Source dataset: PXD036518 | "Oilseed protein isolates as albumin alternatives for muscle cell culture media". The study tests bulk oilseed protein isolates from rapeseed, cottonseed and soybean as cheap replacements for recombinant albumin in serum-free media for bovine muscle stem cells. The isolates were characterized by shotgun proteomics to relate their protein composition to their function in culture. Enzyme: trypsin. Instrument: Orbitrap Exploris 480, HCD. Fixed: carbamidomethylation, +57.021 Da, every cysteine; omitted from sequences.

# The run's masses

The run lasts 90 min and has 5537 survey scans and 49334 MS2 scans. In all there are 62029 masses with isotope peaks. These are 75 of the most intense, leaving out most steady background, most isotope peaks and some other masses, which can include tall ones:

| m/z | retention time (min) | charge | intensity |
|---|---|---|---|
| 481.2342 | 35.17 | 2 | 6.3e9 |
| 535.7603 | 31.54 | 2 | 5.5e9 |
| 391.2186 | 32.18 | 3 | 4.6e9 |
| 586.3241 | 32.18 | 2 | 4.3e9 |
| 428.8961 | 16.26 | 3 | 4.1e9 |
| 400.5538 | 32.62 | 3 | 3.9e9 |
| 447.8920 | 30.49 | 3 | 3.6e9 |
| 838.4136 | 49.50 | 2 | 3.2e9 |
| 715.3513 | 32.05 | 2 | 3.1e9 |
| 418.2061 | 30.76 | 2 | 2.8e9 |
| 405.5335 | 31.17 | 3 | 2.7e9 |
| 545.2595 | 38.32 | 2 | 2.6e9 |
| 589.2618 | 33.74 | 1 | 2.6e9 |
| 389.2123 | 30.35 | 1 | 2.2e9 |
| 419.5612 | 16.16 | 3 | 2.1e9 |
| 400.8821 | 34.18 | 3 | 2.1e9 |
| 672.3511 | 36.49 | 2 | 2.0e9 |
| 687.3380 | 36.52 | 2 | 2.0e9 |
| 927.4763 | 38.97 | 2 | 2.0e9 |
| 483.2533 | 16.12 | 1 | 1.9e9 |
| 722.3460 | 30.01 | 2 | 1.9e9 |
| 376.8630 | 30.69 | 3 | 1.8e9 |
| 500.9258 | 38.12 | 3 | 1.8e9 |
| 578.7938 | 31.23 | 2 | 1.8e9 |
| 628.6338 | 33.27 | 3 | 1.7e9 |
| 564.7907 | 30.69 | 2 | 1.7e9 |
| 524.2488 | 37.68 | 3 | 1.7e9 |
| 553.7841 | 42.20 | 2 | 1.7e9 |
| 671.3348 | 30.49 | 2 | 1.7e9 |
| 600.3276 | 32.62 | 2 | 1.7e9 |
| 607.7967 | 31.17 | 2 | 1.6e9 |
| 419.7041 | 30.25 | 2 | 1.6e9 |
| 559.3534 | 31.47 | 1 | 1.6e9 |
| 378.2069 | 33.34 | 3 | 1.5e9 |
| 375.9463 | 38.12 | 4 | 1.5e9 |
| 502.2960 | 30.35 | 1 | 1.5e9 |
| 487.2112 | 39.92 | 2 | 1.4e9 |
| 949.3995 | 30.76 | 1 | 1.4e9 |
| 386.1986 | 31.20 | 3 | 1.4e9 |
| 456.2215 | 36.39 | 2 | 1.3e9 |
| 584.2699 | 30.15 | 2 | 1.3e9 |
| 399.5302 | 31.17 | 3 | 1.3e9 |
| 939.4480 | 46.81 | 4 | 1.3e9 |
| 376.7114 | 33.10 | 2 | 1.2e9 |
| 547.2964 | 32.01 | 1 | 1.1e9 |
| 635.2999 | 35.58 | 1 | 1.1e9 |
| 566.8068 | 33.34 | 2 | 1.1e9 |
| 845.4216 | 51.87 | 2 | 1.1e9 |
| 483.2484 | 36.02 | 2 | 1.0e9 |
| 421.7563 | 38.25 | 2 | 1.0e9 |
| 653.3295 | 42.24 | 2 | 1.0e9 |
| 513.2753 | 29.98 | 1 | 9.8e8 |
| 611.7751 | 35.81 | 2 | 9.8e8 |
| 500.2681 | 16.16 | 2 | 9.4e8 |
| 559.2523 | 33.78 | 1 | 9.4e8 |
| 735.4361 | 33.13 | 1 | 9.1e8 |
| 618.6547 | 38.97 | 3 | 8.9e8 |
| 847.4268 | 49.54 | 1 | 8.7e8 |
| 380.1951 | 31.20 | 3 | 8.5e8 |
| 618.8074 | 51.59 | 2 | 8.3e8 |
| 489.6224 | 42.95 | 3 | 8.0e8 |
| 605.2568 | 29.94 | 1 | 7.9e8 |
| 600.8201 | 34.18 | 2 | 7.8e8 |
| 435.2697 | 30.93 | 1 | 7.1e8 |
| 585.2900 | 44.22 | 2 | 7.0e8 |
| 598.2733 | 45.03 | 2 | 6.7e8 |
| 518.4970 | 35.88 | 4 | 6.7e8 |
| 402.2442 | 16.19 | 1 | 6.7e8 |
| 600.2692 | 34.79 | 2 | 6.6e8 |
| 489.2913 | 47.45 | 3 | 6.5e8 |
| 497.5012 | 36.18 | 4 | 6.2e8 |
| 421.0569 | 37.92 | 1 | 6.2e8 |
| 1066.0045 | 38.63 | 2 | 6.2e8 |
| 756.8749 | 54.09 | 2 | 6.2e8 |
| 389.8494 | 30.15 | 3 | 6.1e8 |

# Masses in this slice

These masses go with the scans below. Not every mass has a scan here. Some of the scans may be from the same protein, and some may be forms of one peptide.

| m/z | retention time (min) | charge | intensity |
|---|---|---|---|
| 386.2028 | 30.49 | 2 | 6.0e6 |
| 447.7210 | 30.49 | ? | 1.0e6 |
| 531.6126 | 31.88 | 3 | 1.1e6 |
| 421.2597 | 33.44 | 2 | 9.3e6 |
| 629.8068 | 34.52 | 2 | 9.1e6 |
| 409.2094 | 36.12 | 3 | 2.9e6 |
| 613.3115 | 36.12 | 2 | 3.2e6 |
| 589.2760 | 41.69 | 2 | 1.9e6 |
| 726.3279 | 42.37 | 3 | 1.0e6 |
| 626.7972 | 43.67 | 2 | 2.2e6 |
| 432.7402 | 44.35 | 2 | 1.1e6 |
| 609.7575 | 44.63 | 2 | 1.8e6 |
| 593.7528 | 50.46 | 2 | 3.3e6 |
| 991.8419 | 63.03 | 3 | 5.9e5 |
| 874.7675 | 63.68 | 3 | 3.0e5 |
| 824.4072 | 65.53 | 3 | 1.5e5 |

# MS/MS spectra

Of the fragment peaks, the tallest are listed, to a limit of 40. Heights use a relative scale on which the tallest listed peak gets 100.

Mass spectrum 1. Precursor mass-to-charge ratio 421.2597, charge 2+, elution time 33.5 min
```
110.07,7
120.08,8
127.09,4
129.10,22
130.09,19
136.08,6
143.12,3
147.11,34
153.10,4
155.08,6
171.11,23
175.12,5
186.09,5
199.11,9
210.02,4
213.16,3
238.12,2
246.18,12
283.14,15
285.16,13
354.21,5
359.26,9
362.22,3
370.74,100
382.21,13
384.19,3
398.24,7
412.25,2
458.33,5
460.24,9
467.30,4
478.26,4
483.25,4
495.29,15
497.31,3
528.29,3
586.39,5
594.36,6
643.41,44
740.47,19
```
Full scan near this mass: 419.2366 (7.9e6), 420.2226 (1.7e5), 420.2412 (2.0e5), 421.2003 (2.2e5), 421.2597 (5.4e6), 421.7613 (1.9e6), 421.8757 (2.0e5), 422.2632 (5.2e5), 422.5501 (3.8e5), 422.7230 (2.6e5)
Sequences that fit:
#1 TPGQVLVK, 99%
Labelled peaks:
127.09 → int PG-CO
129.10 → y1-H2O+
130.09 → y1-NH3+
147.11 → y1+
155.08 → int PG
171.11 → a2+
186.09 → int GQ
199.11 → b2+
213.16 → int VL
238.12 → b3-H2O+
246.18 → y2+
283.14 → int PGQ
285.16 → int GQV
359.26 → y3+
362.22 → y7-NH3++
370.74 → y7++
382.21 → int PGQV
384.19 → b4+
398.24 → int GQVL
412.25 → precursor-H2O++
458.33 → y4+
483.25 → b5+
495.29 → int PGQVL
586.39 → y5+
594.36 → int PGQVLV
643.41 → y6+
740.47 → y7+

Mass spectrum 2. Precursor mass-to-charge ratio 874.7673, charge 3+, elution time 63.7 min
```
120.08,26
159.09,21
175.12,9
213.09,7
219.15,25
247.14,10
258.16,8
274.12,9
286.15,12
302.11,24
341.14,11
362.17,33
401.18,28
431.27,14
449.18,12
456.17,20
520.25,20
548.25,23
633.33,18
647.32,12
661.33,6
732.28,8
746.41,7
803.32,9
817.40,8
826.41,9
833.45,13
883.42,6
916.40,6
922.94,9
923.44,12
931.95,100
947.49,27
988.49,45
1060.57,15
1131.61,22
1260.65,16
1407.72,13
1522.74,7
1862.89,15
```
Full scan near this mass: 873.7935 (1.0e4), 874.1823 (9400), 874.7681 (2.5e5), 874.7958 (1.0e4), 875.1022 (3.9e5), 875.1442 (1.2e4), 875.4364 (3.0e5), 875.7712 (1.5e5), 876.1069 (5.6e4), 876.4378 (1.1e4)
Sequences that fit:
#1 VFDWVIPDQDFEALNSISDQKR, 99%
Labelled peaks:
120.08 → imm. F
159.09 → imm. W
175.12 → y1+
213.09 → int PD
219.15 → a2+
247.14 → b2+
258.16 → int WV-CO
274.12 → int DW-CO
286.15 → int WV
302.11 → int DW
341.14 → int PDQ
362.17 → b3+
401.18 → int DWV
431.27 → y3+
449.18 → int FDW
456.17 → int PDQD
520.25 → a4+
548.25 → b4+
633.33 → y5+
647.32 → b5+
732.28 → int PDQDFE
746.41 → y6+
817.40 → y14-NH3++
833.45 → y7+
883.42 → y15++
922.94 → y16-H2O++
923.44 → y16-NH3++
931.95 → y16++
947.49 → y8+
988.49 → y17++
1060.57 → y9+
1131.61 → y10+
1260.65 → y11+
1407.72 → y12+
1522.74 → y13+
1862.89 → y16+

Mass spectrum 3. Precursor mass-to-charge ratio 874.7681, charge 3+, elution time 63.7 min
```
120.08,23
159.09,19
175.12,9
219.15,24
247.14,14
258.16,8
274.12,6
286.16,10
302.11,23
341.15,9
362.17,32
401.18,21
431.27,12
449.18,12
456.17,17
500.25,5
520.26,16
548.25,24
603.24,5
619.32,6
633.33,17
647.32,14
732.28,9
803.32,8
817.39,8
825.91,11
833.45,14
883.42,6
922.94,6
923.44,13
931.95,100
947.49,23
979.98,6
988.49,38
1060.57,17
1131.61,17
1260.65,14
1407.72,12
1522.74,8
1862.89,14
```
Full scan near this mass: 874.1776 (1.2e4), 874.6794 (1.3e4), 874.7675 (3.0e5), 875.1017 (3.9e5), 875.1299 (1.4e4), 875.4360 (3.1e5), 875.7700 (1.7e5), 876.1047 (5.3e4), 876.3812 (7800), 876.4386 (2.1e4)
The same precursor as scan 2 and at about the same time. Shared peaks include that scan's y10+, y11+, y12+, y13+, y15++, y16+, y16++ and y17++.
Sequences that fit:
#1 VFDWVIPDQDFEALNSISDQKR, 99%
Labelled peaks:
120.08 → imm. F
159.09 → imm. W
175.12 → y1+
219.15 → a2+
247.14 → b2+
258.16 → int WV-CO
274.12 → int DW-CO
286.16 → int WV
302.11 → int DW
341.15 → int PDQ
362.17 → b3+
401.18 → int DWV
431.27 → y3+
449.18 → int FDW
456.17 → int PDQD
520.26 → a4+
548.25 → b4+
603.24 → int PDQDF
619.32 → a5+
633.33 → y5+
647.32 → b5+
732.28 → int PDQDFE
817.39 → y14-NH3++
825.91 → y14++
833.45 → y7+
883.42 → y15++
922.94 → y16-H2O++
923.44 → y16-NH3++
931.95 → y16++
947.49 → y8+
979.98 → y17-NH3++
988.49 → y17++
1060.57 → y9+
1131.61 → y10+
1260.65 → y11+
1407.72 → y12+
1522.74 → y13+
1862.89 → y16+

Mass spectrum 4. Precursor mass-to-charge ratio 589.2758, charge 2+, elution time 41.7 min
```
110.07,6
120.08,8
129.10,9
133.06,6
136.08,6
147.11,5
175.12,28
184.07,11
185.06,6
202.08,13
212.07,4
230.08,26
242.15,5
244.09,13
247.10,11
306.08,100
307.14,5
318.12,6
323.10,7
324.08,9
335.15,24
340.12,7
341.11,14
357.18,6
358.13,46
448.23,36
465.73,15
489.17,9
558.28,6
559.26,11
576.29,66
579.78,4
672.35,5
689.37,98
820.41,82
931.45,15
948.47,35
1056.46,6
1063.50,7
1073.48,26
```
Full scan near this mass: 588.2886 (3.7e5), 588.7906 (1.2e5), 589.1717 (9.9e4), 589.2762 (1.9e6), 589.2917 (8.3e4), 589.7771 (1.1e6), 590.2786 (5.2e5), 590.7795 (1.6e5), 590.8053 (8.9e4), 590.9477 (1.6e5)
Sequences that fit:
#1 NDQMLQLCR, 99%
Labelled peaks:
175.12 → y1+
202.08 → a2+
212.07 → b2-H2O+
230.08 → b2+
242.15 → int LQ
244.09 → int DQ
318.12 → y2-NH3+
335.15 → y2+
340.12 → b3-H2O+
341.11 → b3-NH3+
358.13 → b3+
448.23 → y3+
489.17 → b4+
558.28 → y4-H2O+
559.26 → y4-NH3+
576.29 → y4+
672.35 → y5-NH3+
689.37 → y5+
820.41 → y6+
931.45 → y7-NH3+
948.47 → y7+
1063.50 → y8+

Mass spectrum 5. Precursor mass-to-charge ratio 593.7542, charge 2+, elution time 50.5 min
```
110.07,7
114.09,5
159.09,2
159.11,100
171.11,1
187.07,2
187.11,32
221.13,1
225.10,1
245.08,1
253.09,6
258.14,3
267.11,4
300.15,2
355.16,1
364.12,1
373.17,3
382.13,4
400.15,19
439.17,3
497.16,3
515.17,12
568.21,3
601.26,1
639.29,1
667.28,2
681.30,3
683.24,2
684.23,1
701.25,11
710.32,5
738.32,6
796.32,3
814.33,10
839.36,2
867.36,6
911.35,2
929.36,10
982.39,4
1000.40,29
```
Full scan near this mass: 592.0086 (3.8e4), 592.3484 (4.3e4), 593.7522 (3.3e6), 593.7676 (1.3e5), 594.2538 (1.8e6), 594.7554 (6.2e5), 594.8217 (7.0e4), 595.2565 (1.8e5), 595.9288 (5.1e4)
Sequences that fit:
#1 SVADLWDHED, 99%
Labelled peaks:
110.07 → imm. H
159.09 → imm. W
159.11 → a2+
171.11 → int VA
187.07 → int AD
187.11 → b2+
225.10 → int DH-CO
245.08 → y2-H2O+
253.09 → int DH
258.14 → b3+
267.11 → int HE
300.15 → int ADL
355.16 → b4-H2O+
373.17 → b4+
382.13 → y3-H2O+
400.15 → y3+
439.17 → int WDH
497.16 → y4-H2O+
515.17 → y4+
568.21 → int WDHE
683.24 → y5-H2O+
701.25 → y5+
796.32 → y6-H2O+
814.33 → y6+
911.35 → y7-H2O+
929.36 → y7+
982.39 → y8-H2O+
1000.40 → y8+

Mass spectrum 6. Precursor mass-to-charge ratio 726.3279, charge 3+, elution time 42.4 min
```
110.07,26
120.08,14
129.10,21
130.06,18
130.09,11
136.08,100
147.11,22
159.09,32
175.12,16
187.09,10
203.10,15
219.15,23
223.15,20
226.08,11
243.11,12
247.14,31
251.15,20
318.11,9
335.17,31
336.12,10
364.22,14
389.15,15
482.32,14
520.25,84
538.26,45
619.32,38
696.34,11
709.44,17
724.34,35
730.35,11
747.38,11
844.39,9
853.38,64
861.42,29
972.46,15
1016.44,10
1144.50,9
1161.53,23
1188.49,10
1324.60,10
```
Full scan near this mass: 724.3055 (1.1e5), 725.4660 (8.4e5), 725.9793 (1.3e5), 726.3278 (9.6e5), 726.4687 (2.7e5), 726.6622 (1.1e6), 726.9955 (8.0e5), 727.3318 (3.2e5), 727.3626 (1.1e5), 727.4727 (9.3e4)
Sequences that fit:
#1 HIDTAWEYGDQNQVGQGMK, 99%
Labelled peaks:
110.07 → imm. H
129.10 → y1-H2O+
130.09 → y1-NH3+
136.08 → imm. Y
147.11 → y1+
159.09 → imm. W
223.15 → a2+
243.11 → int QN
251.15 → b2+
335.17 → y3+
336.12 → int YGD
520.25 → y5+
538.26 → b5+
619.32 → y6+
696.34 → a6+
724.34 → b6+
730.35 → y7-NH3+
747.38 → y7+
844.39 → y8-NH3+
853.38 → b7+
861.42 → y8+
972.46 → y9-NH3+
1016.44 → b8+
1144.50 → y11-NH3+
1161.53 → y11+
1188.49 → b10+
1324.60 → y12+

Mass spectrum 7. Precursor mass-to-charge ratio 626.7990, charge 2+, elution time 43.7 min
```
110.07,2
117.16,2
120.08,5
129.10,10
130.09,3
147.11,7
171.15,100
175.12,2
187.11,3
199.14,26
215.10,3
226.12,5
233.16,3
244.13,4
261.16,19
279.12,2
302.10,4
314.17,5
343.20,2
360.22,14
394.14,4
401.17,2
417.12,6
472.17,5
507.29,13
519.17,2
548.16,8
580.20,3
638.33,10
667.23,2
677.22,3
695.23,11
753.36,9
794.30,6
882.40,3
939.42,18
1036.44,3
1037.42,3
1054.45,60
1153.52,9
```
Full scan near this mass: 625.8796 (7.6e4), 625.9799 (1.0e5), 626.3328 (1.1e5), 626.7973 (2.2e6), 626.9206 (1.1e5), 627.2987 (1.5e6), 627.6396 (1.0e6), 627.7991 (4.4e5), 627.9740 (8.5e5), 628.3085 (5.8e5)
Sequences that fit:
#1 VVDGEDMFVNK, 99%
Labelled peaks:
120.08 → imm. F
129.10 → y1-H2O+
130.09 → y1-NH3+
147.11 → y1+
171.15 → a2+
187.11 → int VD-CO
199.14 → b2+
215.10 → int VD
244.13 → y2-NH3+
261.16 → y2+
279.12 → int MF
302.10 → int DGE
314.17 → b3+
343.20 → y3-NH3+
360.22 → y3+
394.14 → int DMF
401.17 → int VDGE
417.12 → int DGED
507.29 → y4+
638.33 → y5+
753.36 → y6+
882.40 → y7+
939.42 → y8+
1036.44 → y9-H2O+
1037.42 → y9-NH3+
1054.45 → y9+
1153.52 → y10+

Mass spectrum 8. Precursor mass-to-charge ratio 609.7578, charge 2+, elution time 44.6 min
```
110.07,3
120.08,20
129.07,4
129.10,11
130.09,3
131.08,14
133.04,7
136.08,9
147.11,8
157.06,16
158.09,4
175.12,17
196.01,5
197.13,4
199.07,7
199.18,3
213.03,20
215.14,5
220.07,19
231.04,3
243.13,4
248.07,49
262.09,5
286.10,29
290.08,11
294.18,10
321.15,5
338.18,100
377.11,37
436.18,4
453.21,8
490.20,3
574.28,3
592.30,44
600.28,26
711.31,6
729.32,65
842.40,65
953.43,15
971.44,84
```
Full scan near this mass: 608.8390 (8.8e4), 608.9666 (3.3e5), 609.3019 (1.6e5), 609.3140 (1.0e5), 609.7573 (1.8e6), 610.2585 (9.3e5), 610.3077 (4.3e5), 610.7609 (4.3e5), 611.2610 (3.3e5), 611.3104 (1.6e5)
Sequences that fit:
#1 SCEIEFDYR, 99%
Labelled peaks:
120.08 → imm. F
133.04 → imm. C(cam)
136.08 → imm. Y
158.09 → y1-NH3+
175.12 → y1+
215.14 → int EI-CO
220.07 → a2+
243.13 → int EI
248.07 → b2+
262.09 → int CE-CO
290.08 → int CE
321.15 → y2-NH3+
338.18 → y2+
377.11 → b3+
436.18 → y3-NH3+
453.21 → y3+
490.20 → b4+
600.28 → y4+
711.31 → y5-H2O+
729.32 → y5+
842.40 → y6+
953.43 → y7-H2O+
971.44 → y7+

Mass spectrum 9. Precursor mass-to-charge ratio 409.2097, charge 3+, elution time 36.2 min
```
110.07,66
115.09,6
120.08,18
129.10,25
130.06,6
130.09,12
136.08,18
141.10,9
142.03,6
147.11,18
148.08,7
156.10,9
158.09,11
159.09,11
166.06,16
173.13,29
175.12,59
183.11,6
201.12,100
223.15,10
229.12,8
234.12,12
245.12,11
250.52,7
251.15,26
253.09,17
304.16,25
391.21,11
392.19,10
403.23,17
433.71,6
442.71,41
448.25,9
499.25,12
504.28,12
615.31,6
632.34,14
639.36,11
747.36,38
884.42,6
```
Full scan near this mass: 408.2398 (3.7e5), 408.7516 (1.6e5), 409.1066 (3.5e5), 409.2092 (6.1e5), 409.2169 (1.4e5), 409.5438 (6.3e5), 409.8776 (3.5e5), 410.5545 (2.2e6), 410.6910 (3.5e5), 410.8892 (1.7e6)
Sequences that fit:
#1 DLIHDQTVER, 99%
Labelled peaks:
110.07 → imm. H
158.09 → y1-NH3+
175.12 → y1+
201.12 → a2+
223.15 → int IH-CO
229.12 → b2+
251.15 → int IH
253.09 → int HD
304.16 → y2+
403.23 → y3+
433.71 → y7-H2O++
442.71 → y7++
499.25 → y8++
504.28 → y4+
615.31 → y5-NH3+
632.34 → y5+
747.36 → y6+
884.42 → y7+

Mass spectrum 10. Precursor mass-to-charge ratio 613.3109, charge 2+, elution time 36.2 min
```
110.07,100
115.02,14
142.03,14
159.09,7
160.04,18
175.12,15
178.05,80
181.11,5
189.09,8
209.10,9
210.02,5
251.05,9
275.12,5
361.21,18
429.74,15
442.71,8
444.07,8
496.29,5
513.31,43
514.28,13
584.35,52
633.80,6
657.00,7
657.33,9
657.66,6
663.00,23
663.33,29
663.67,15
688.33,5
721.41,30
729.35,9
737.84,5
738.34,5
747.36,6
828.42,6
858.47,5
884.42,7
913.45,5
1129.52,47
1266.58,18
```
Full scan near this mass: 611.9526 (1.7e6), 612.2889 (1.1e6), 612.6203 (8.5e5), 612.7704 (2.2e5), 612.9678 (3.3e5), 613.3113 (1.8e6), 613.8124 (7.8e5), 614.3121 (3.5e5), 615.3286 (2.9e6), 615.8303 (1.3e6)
Same neutral mass as scan 9, at another charge and at about the same time. The peaks in common include scan 9's y1+, y6+, y7+ and y7++.
Sequences that fit:
#1 DLIHDQTVER, 65%
Labelled peaks:
110.07 → imm. H
175.12 → y1+
442.71 → y7++
729.35 → y6-H2O+
747.36 → y6+
884.42 → y7+

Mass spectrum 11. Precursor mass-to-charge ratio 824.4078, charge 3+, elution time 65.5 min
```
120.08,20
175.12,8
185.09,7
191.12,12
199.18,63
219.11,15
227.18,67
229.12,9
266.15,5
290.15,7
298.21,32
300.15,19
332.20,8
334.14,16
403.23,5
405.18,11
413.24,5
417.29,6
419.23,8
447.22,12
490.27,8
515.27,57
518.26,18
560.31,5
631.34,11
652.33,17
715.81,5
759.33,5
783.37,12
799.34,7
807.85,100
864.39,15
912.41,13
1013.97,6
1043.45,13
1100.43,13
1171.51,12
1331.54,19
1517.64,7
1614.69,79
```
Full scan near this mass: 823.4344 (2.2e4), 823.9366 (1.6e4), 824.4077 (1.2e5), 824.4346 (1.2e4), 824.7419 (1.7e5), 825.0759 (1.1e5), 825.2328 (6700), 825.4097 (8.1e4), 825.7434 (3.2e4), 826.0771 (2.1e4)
Sequences that fit:
#1 LLAFADLIPSVCQMEMHPGWR, 99%
Labelled peaks:
120.08 → imm. F
175.12 → y1+
185.09 → int PS
191.12 → int AF-CO
199.18 → a2+
219.11 → int AF
227.18 → b2+
229.12 → int DL
290.15 → int AFA
298.21 → b3+
300.15 → int ADL
332.20 → int LAF
334.14 → int FAD
403.23 → int LAFA
405.18 → int AFAD
413.24 → int ADLI
447.22 → int FADL
515.27 → y4+
631.34 → b6+
652.33 → y5+
715.81 → y11++
759.33 → y12++
783.37 → y6+
799.34 → y13-NH3++
807.85 → y13++
864.39 → y14++
912.41 → y7+
1013.97 → y17++
1043.45 → y8+
1171.51 → y9+
1331.54 → y10+
1517.64 → y12+
1614.69 → y13+

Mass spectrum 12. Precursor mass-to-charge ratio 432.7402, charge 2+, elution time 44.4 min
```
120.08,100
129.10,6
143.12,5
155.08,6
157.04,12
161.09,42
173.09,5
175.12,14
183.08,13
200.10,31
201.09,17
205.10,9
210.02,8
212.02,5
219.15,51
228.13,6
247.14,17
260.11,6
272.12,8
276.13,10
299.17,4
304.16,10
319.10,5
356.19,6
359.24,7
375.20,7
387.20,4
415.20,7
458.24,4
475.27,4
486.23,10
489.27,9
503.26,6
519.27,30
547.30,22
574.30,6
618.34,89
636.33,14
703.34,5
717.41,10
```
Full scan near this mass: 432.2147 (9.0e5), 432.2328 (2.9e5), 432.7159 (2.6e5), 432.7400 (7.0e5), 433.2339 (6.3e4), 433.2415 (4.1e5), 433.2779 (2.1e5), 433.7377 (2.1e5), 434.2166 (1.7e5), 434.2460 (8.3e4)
Sequences that fit:
#1 FVVCLAR, 99%
Labelled peaks:
120.08 → imm. F
175.12 → y1+
219.15 → a2+
247.14 → b2+
260.11 → int VC
359.24 → y3+
519.27 → y4+
618.34 → y5+
717.41 → y6+

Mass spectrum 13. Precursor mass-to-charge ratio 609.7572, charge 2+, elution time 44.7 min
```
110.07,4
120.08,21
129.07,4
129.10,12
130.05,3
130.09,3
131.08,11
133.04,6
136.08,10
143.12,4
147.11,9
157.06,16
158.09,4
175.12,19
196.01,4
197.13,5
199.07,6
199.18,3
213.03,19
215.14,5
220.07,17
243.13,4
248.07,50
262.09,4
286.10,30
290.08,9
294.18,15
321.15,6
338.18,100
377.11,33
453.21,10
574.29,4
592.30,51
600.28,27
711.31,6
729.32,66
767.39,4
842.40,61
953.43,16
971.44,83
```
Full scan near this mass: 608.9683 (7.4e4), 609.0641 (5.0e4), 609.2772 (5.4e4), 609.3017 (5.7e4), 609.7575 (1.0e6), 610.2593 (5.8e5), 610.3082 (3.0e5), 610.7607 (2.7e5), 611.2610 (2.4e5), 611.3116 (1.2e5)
The same precursor as scan 8 and at about the same time. The peaks in common include scan 8's b3+, y1+, y2+, y3+, y4+, y5+, y6+ and y7+.
Sequences that fit:
#1 SCEIEFDYR, 99%
Labelled peaks:
120.08 → imm. F
133.04 → imm. C(cam)
136.08 → imm. Y
158.09 → y1-NH3+
175.12 → y1+
215.14 → int EI-CO
220.07 → a2+
243.13 → int EI
248.07 → b2+
262.09 → int CE-CO
290.08 → int CE
321.15 → y2-NH3+
338.18 → y2+
377.11 → b3+
453.21 → y3+
600.28 → y4+
711.31 → y5-H2O+
729.32 → y5+
842.40 → y6+
953.43 → y7-H2O+
971.44 → y7+

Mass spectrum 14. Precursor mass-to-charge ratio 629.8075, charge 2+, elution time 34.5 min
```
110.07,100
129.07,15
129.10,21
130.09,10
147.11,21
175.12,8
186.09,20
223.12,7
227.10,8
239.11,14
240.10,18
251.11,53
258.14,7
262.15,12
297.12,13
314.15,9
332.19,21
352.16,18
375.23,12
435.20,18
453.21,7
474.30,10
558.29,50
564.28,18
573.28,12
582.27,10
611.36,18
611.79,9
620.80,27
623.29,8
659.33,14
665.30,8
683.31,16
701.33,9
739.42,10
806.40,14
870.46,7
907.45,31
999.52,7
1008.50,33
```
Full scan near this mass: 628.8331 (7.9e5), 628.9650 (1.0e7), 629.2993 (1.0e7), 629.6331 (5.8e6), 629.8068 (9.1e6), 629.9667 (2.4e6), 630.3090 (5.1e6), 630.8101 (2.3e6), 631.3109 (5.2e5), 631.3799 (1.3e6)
Sequences that fit:
#1 [Acetyl]-AHTTFTPEGQK, 99%
Labelled peaks:
110.07 → imm. H
129.10 → y1-H2O+
130.09 → y1-NH3+
147.11 → y1+
186.09 → int GQ
223.12 → a2+
227.10 → int PE
239.11 → int HT
251.11 → b2+
258.14 → y2-NH3+
332.19 → y3+
352.16 → b3+
435.20 → b4-H2O+
453.21 → b4+
558.29 → y5+
564.28 → y10-H2O++
573.28 → y10++
582.27 → b5-H2O+
620.80 → precursor-H2O++
659.33 → y6+
683.31 → b6-H2O+
701.33 → b6+
806.40 → y7+
907.45 → y8+
1008.50 → y9+

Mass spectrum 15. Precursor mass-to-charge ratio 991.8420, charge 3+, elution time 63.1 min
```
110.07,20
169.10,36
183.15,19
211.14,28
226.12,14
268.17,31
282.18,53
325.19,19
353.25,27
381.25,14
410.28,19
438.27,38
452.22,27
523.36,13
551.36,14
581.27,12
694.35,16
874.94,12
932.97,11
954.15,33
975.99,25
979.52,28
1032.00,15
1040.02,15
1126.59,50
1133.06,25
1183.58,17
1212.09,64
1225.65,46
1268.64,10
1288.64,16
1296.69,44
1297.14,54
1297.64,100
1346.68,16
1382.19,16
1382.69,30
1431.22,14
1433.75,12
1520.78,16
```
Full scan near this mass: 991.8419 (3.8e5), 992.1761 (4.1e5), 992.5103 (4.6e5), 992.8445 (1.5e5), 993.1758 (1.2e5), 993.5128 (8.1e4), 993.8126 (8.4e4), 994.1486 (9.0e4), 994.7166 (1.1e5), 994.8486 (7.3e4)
Sequences that fit:
#1 IPAVGLGTWQSGSQASHAVFTALLEGGYR, 99%
Labelled peaks:
110.07 → imm. H
169.10 → int PA
183.15 → a2+
211.14 → b2+
268.17 → int PAV
282.18 → b3+
325.19 → int PAVG
353.25 → a4+
381.25 → b4+
410.28 → a5+
438.27 → b5+
452.22 → y4+
523.36 → a6+
551.36 → b6+
581.27 → y5+
694.35 → y6+
874.94 → b18++
954.15 → y28+++
975.99 → y19++
979.52 → y9+
1040.02 → y20++
1126.59 → y10+
1133.06 → y21++
1183.58 → y22++
1212.09 → y23++
1225.65 → y11+
1268.64 → y24++
1296.69 → y12+
1297.14 → y25++
1297.64 → y25++ isotope
1346.68 → y26++
1382.19 → y27++
1382.69 → b14+
1433.75 → y13+
1520.78 → y14+

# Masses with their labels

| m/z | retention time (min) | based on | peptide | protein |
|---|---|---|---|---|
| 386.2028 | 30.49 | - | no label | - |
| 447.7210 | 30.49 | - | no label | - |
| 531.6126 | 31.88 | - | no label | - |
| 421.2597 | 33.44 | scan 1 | TPGQVLVK | NADP-dependent oxidoreductase domain-containing protein (A0ABQ8DNM9) |
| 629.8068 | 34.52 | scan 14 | [Acetyl]-AHTTFTPEGQK | NADP-dependent oxidoreductase domain-containing protein (A0ABQ8DNM9) |
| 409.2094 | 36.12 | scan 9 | DLIHDQTVER | NADP-dependent oxidoreductase domain-containing protein (A0ABQ8DNM9) |
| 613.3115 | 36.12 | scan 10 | DLIHDQTVER (uncertain) | NADP-dependent oxidoreductase domain-containing protein (A0ABQ8DNM9), if the peptide is right |
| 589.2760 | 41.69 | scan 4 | NDQMLQLCR | NADP-dependent oxidoreductase domain-containing protein (A0ABQ8DNM9) |
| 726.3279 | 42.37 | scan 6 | HIDTAWEYGDQNQVGQGMK | NADP-dependent oxidoreductase domain-containing protein (A0ABQ8DNM9) |
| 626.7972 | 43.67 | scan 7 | VVDGEDMFVNK | NADP-dependent oxidoreductase domain-containing protein (A0ABQ8DNM9) |
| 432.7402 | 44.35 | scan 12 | FVVCLAR | BnaA02g04520D protein (A0A078I4I0) |
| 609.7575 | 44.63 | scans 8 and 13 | SCEIEFDYR | BnaA02g04520D protein (A0A078I4I0) |
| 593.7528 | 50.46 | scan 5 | SVADLWDHED | NADP-dependent oxidoreductase domain-containing protein (A0ABQ8DNM9) |
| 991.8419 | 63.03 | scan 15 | IPAVGLGTWQSGSQASHAVFTALLEGGYR | NADP-dependent oxidoreductase domain-containing protein (A0ABQ8DNM9) |
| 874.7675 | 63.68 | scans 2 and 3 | VFDWVIPDQDFEALNSISDQKR | NADP-dependent oxidoreductase domain-containing protein (A0ABQ8DNM9) |
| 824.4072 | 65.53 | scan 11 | LLAFADLIPSVCQMEMHPGWR | NADP-dependent oxidoreductase domain-containing protein (A0ABQ8DNM9) |

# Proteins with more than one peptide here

- Scans 1, 2, 3, 4, 5, 6, 7, 9, 11, 14 and 15: 10 peptides of NADP-dependent oxidoreductase domain-containing protein (HID58_008082, A0ABQ8DNM9). These scans cover residues 2-12, 24-71, 176-205, 225-234, 242-249, 274-306 and 313-322 of its 322 residues. Scan 10 may belong here too.
- Scans 8, 12 and 13: 2 peptides of BnaA02g04520D protein (BnaA02g04520D, A0A078I4I0). These scans cover residues 57-72 of its 450 residues.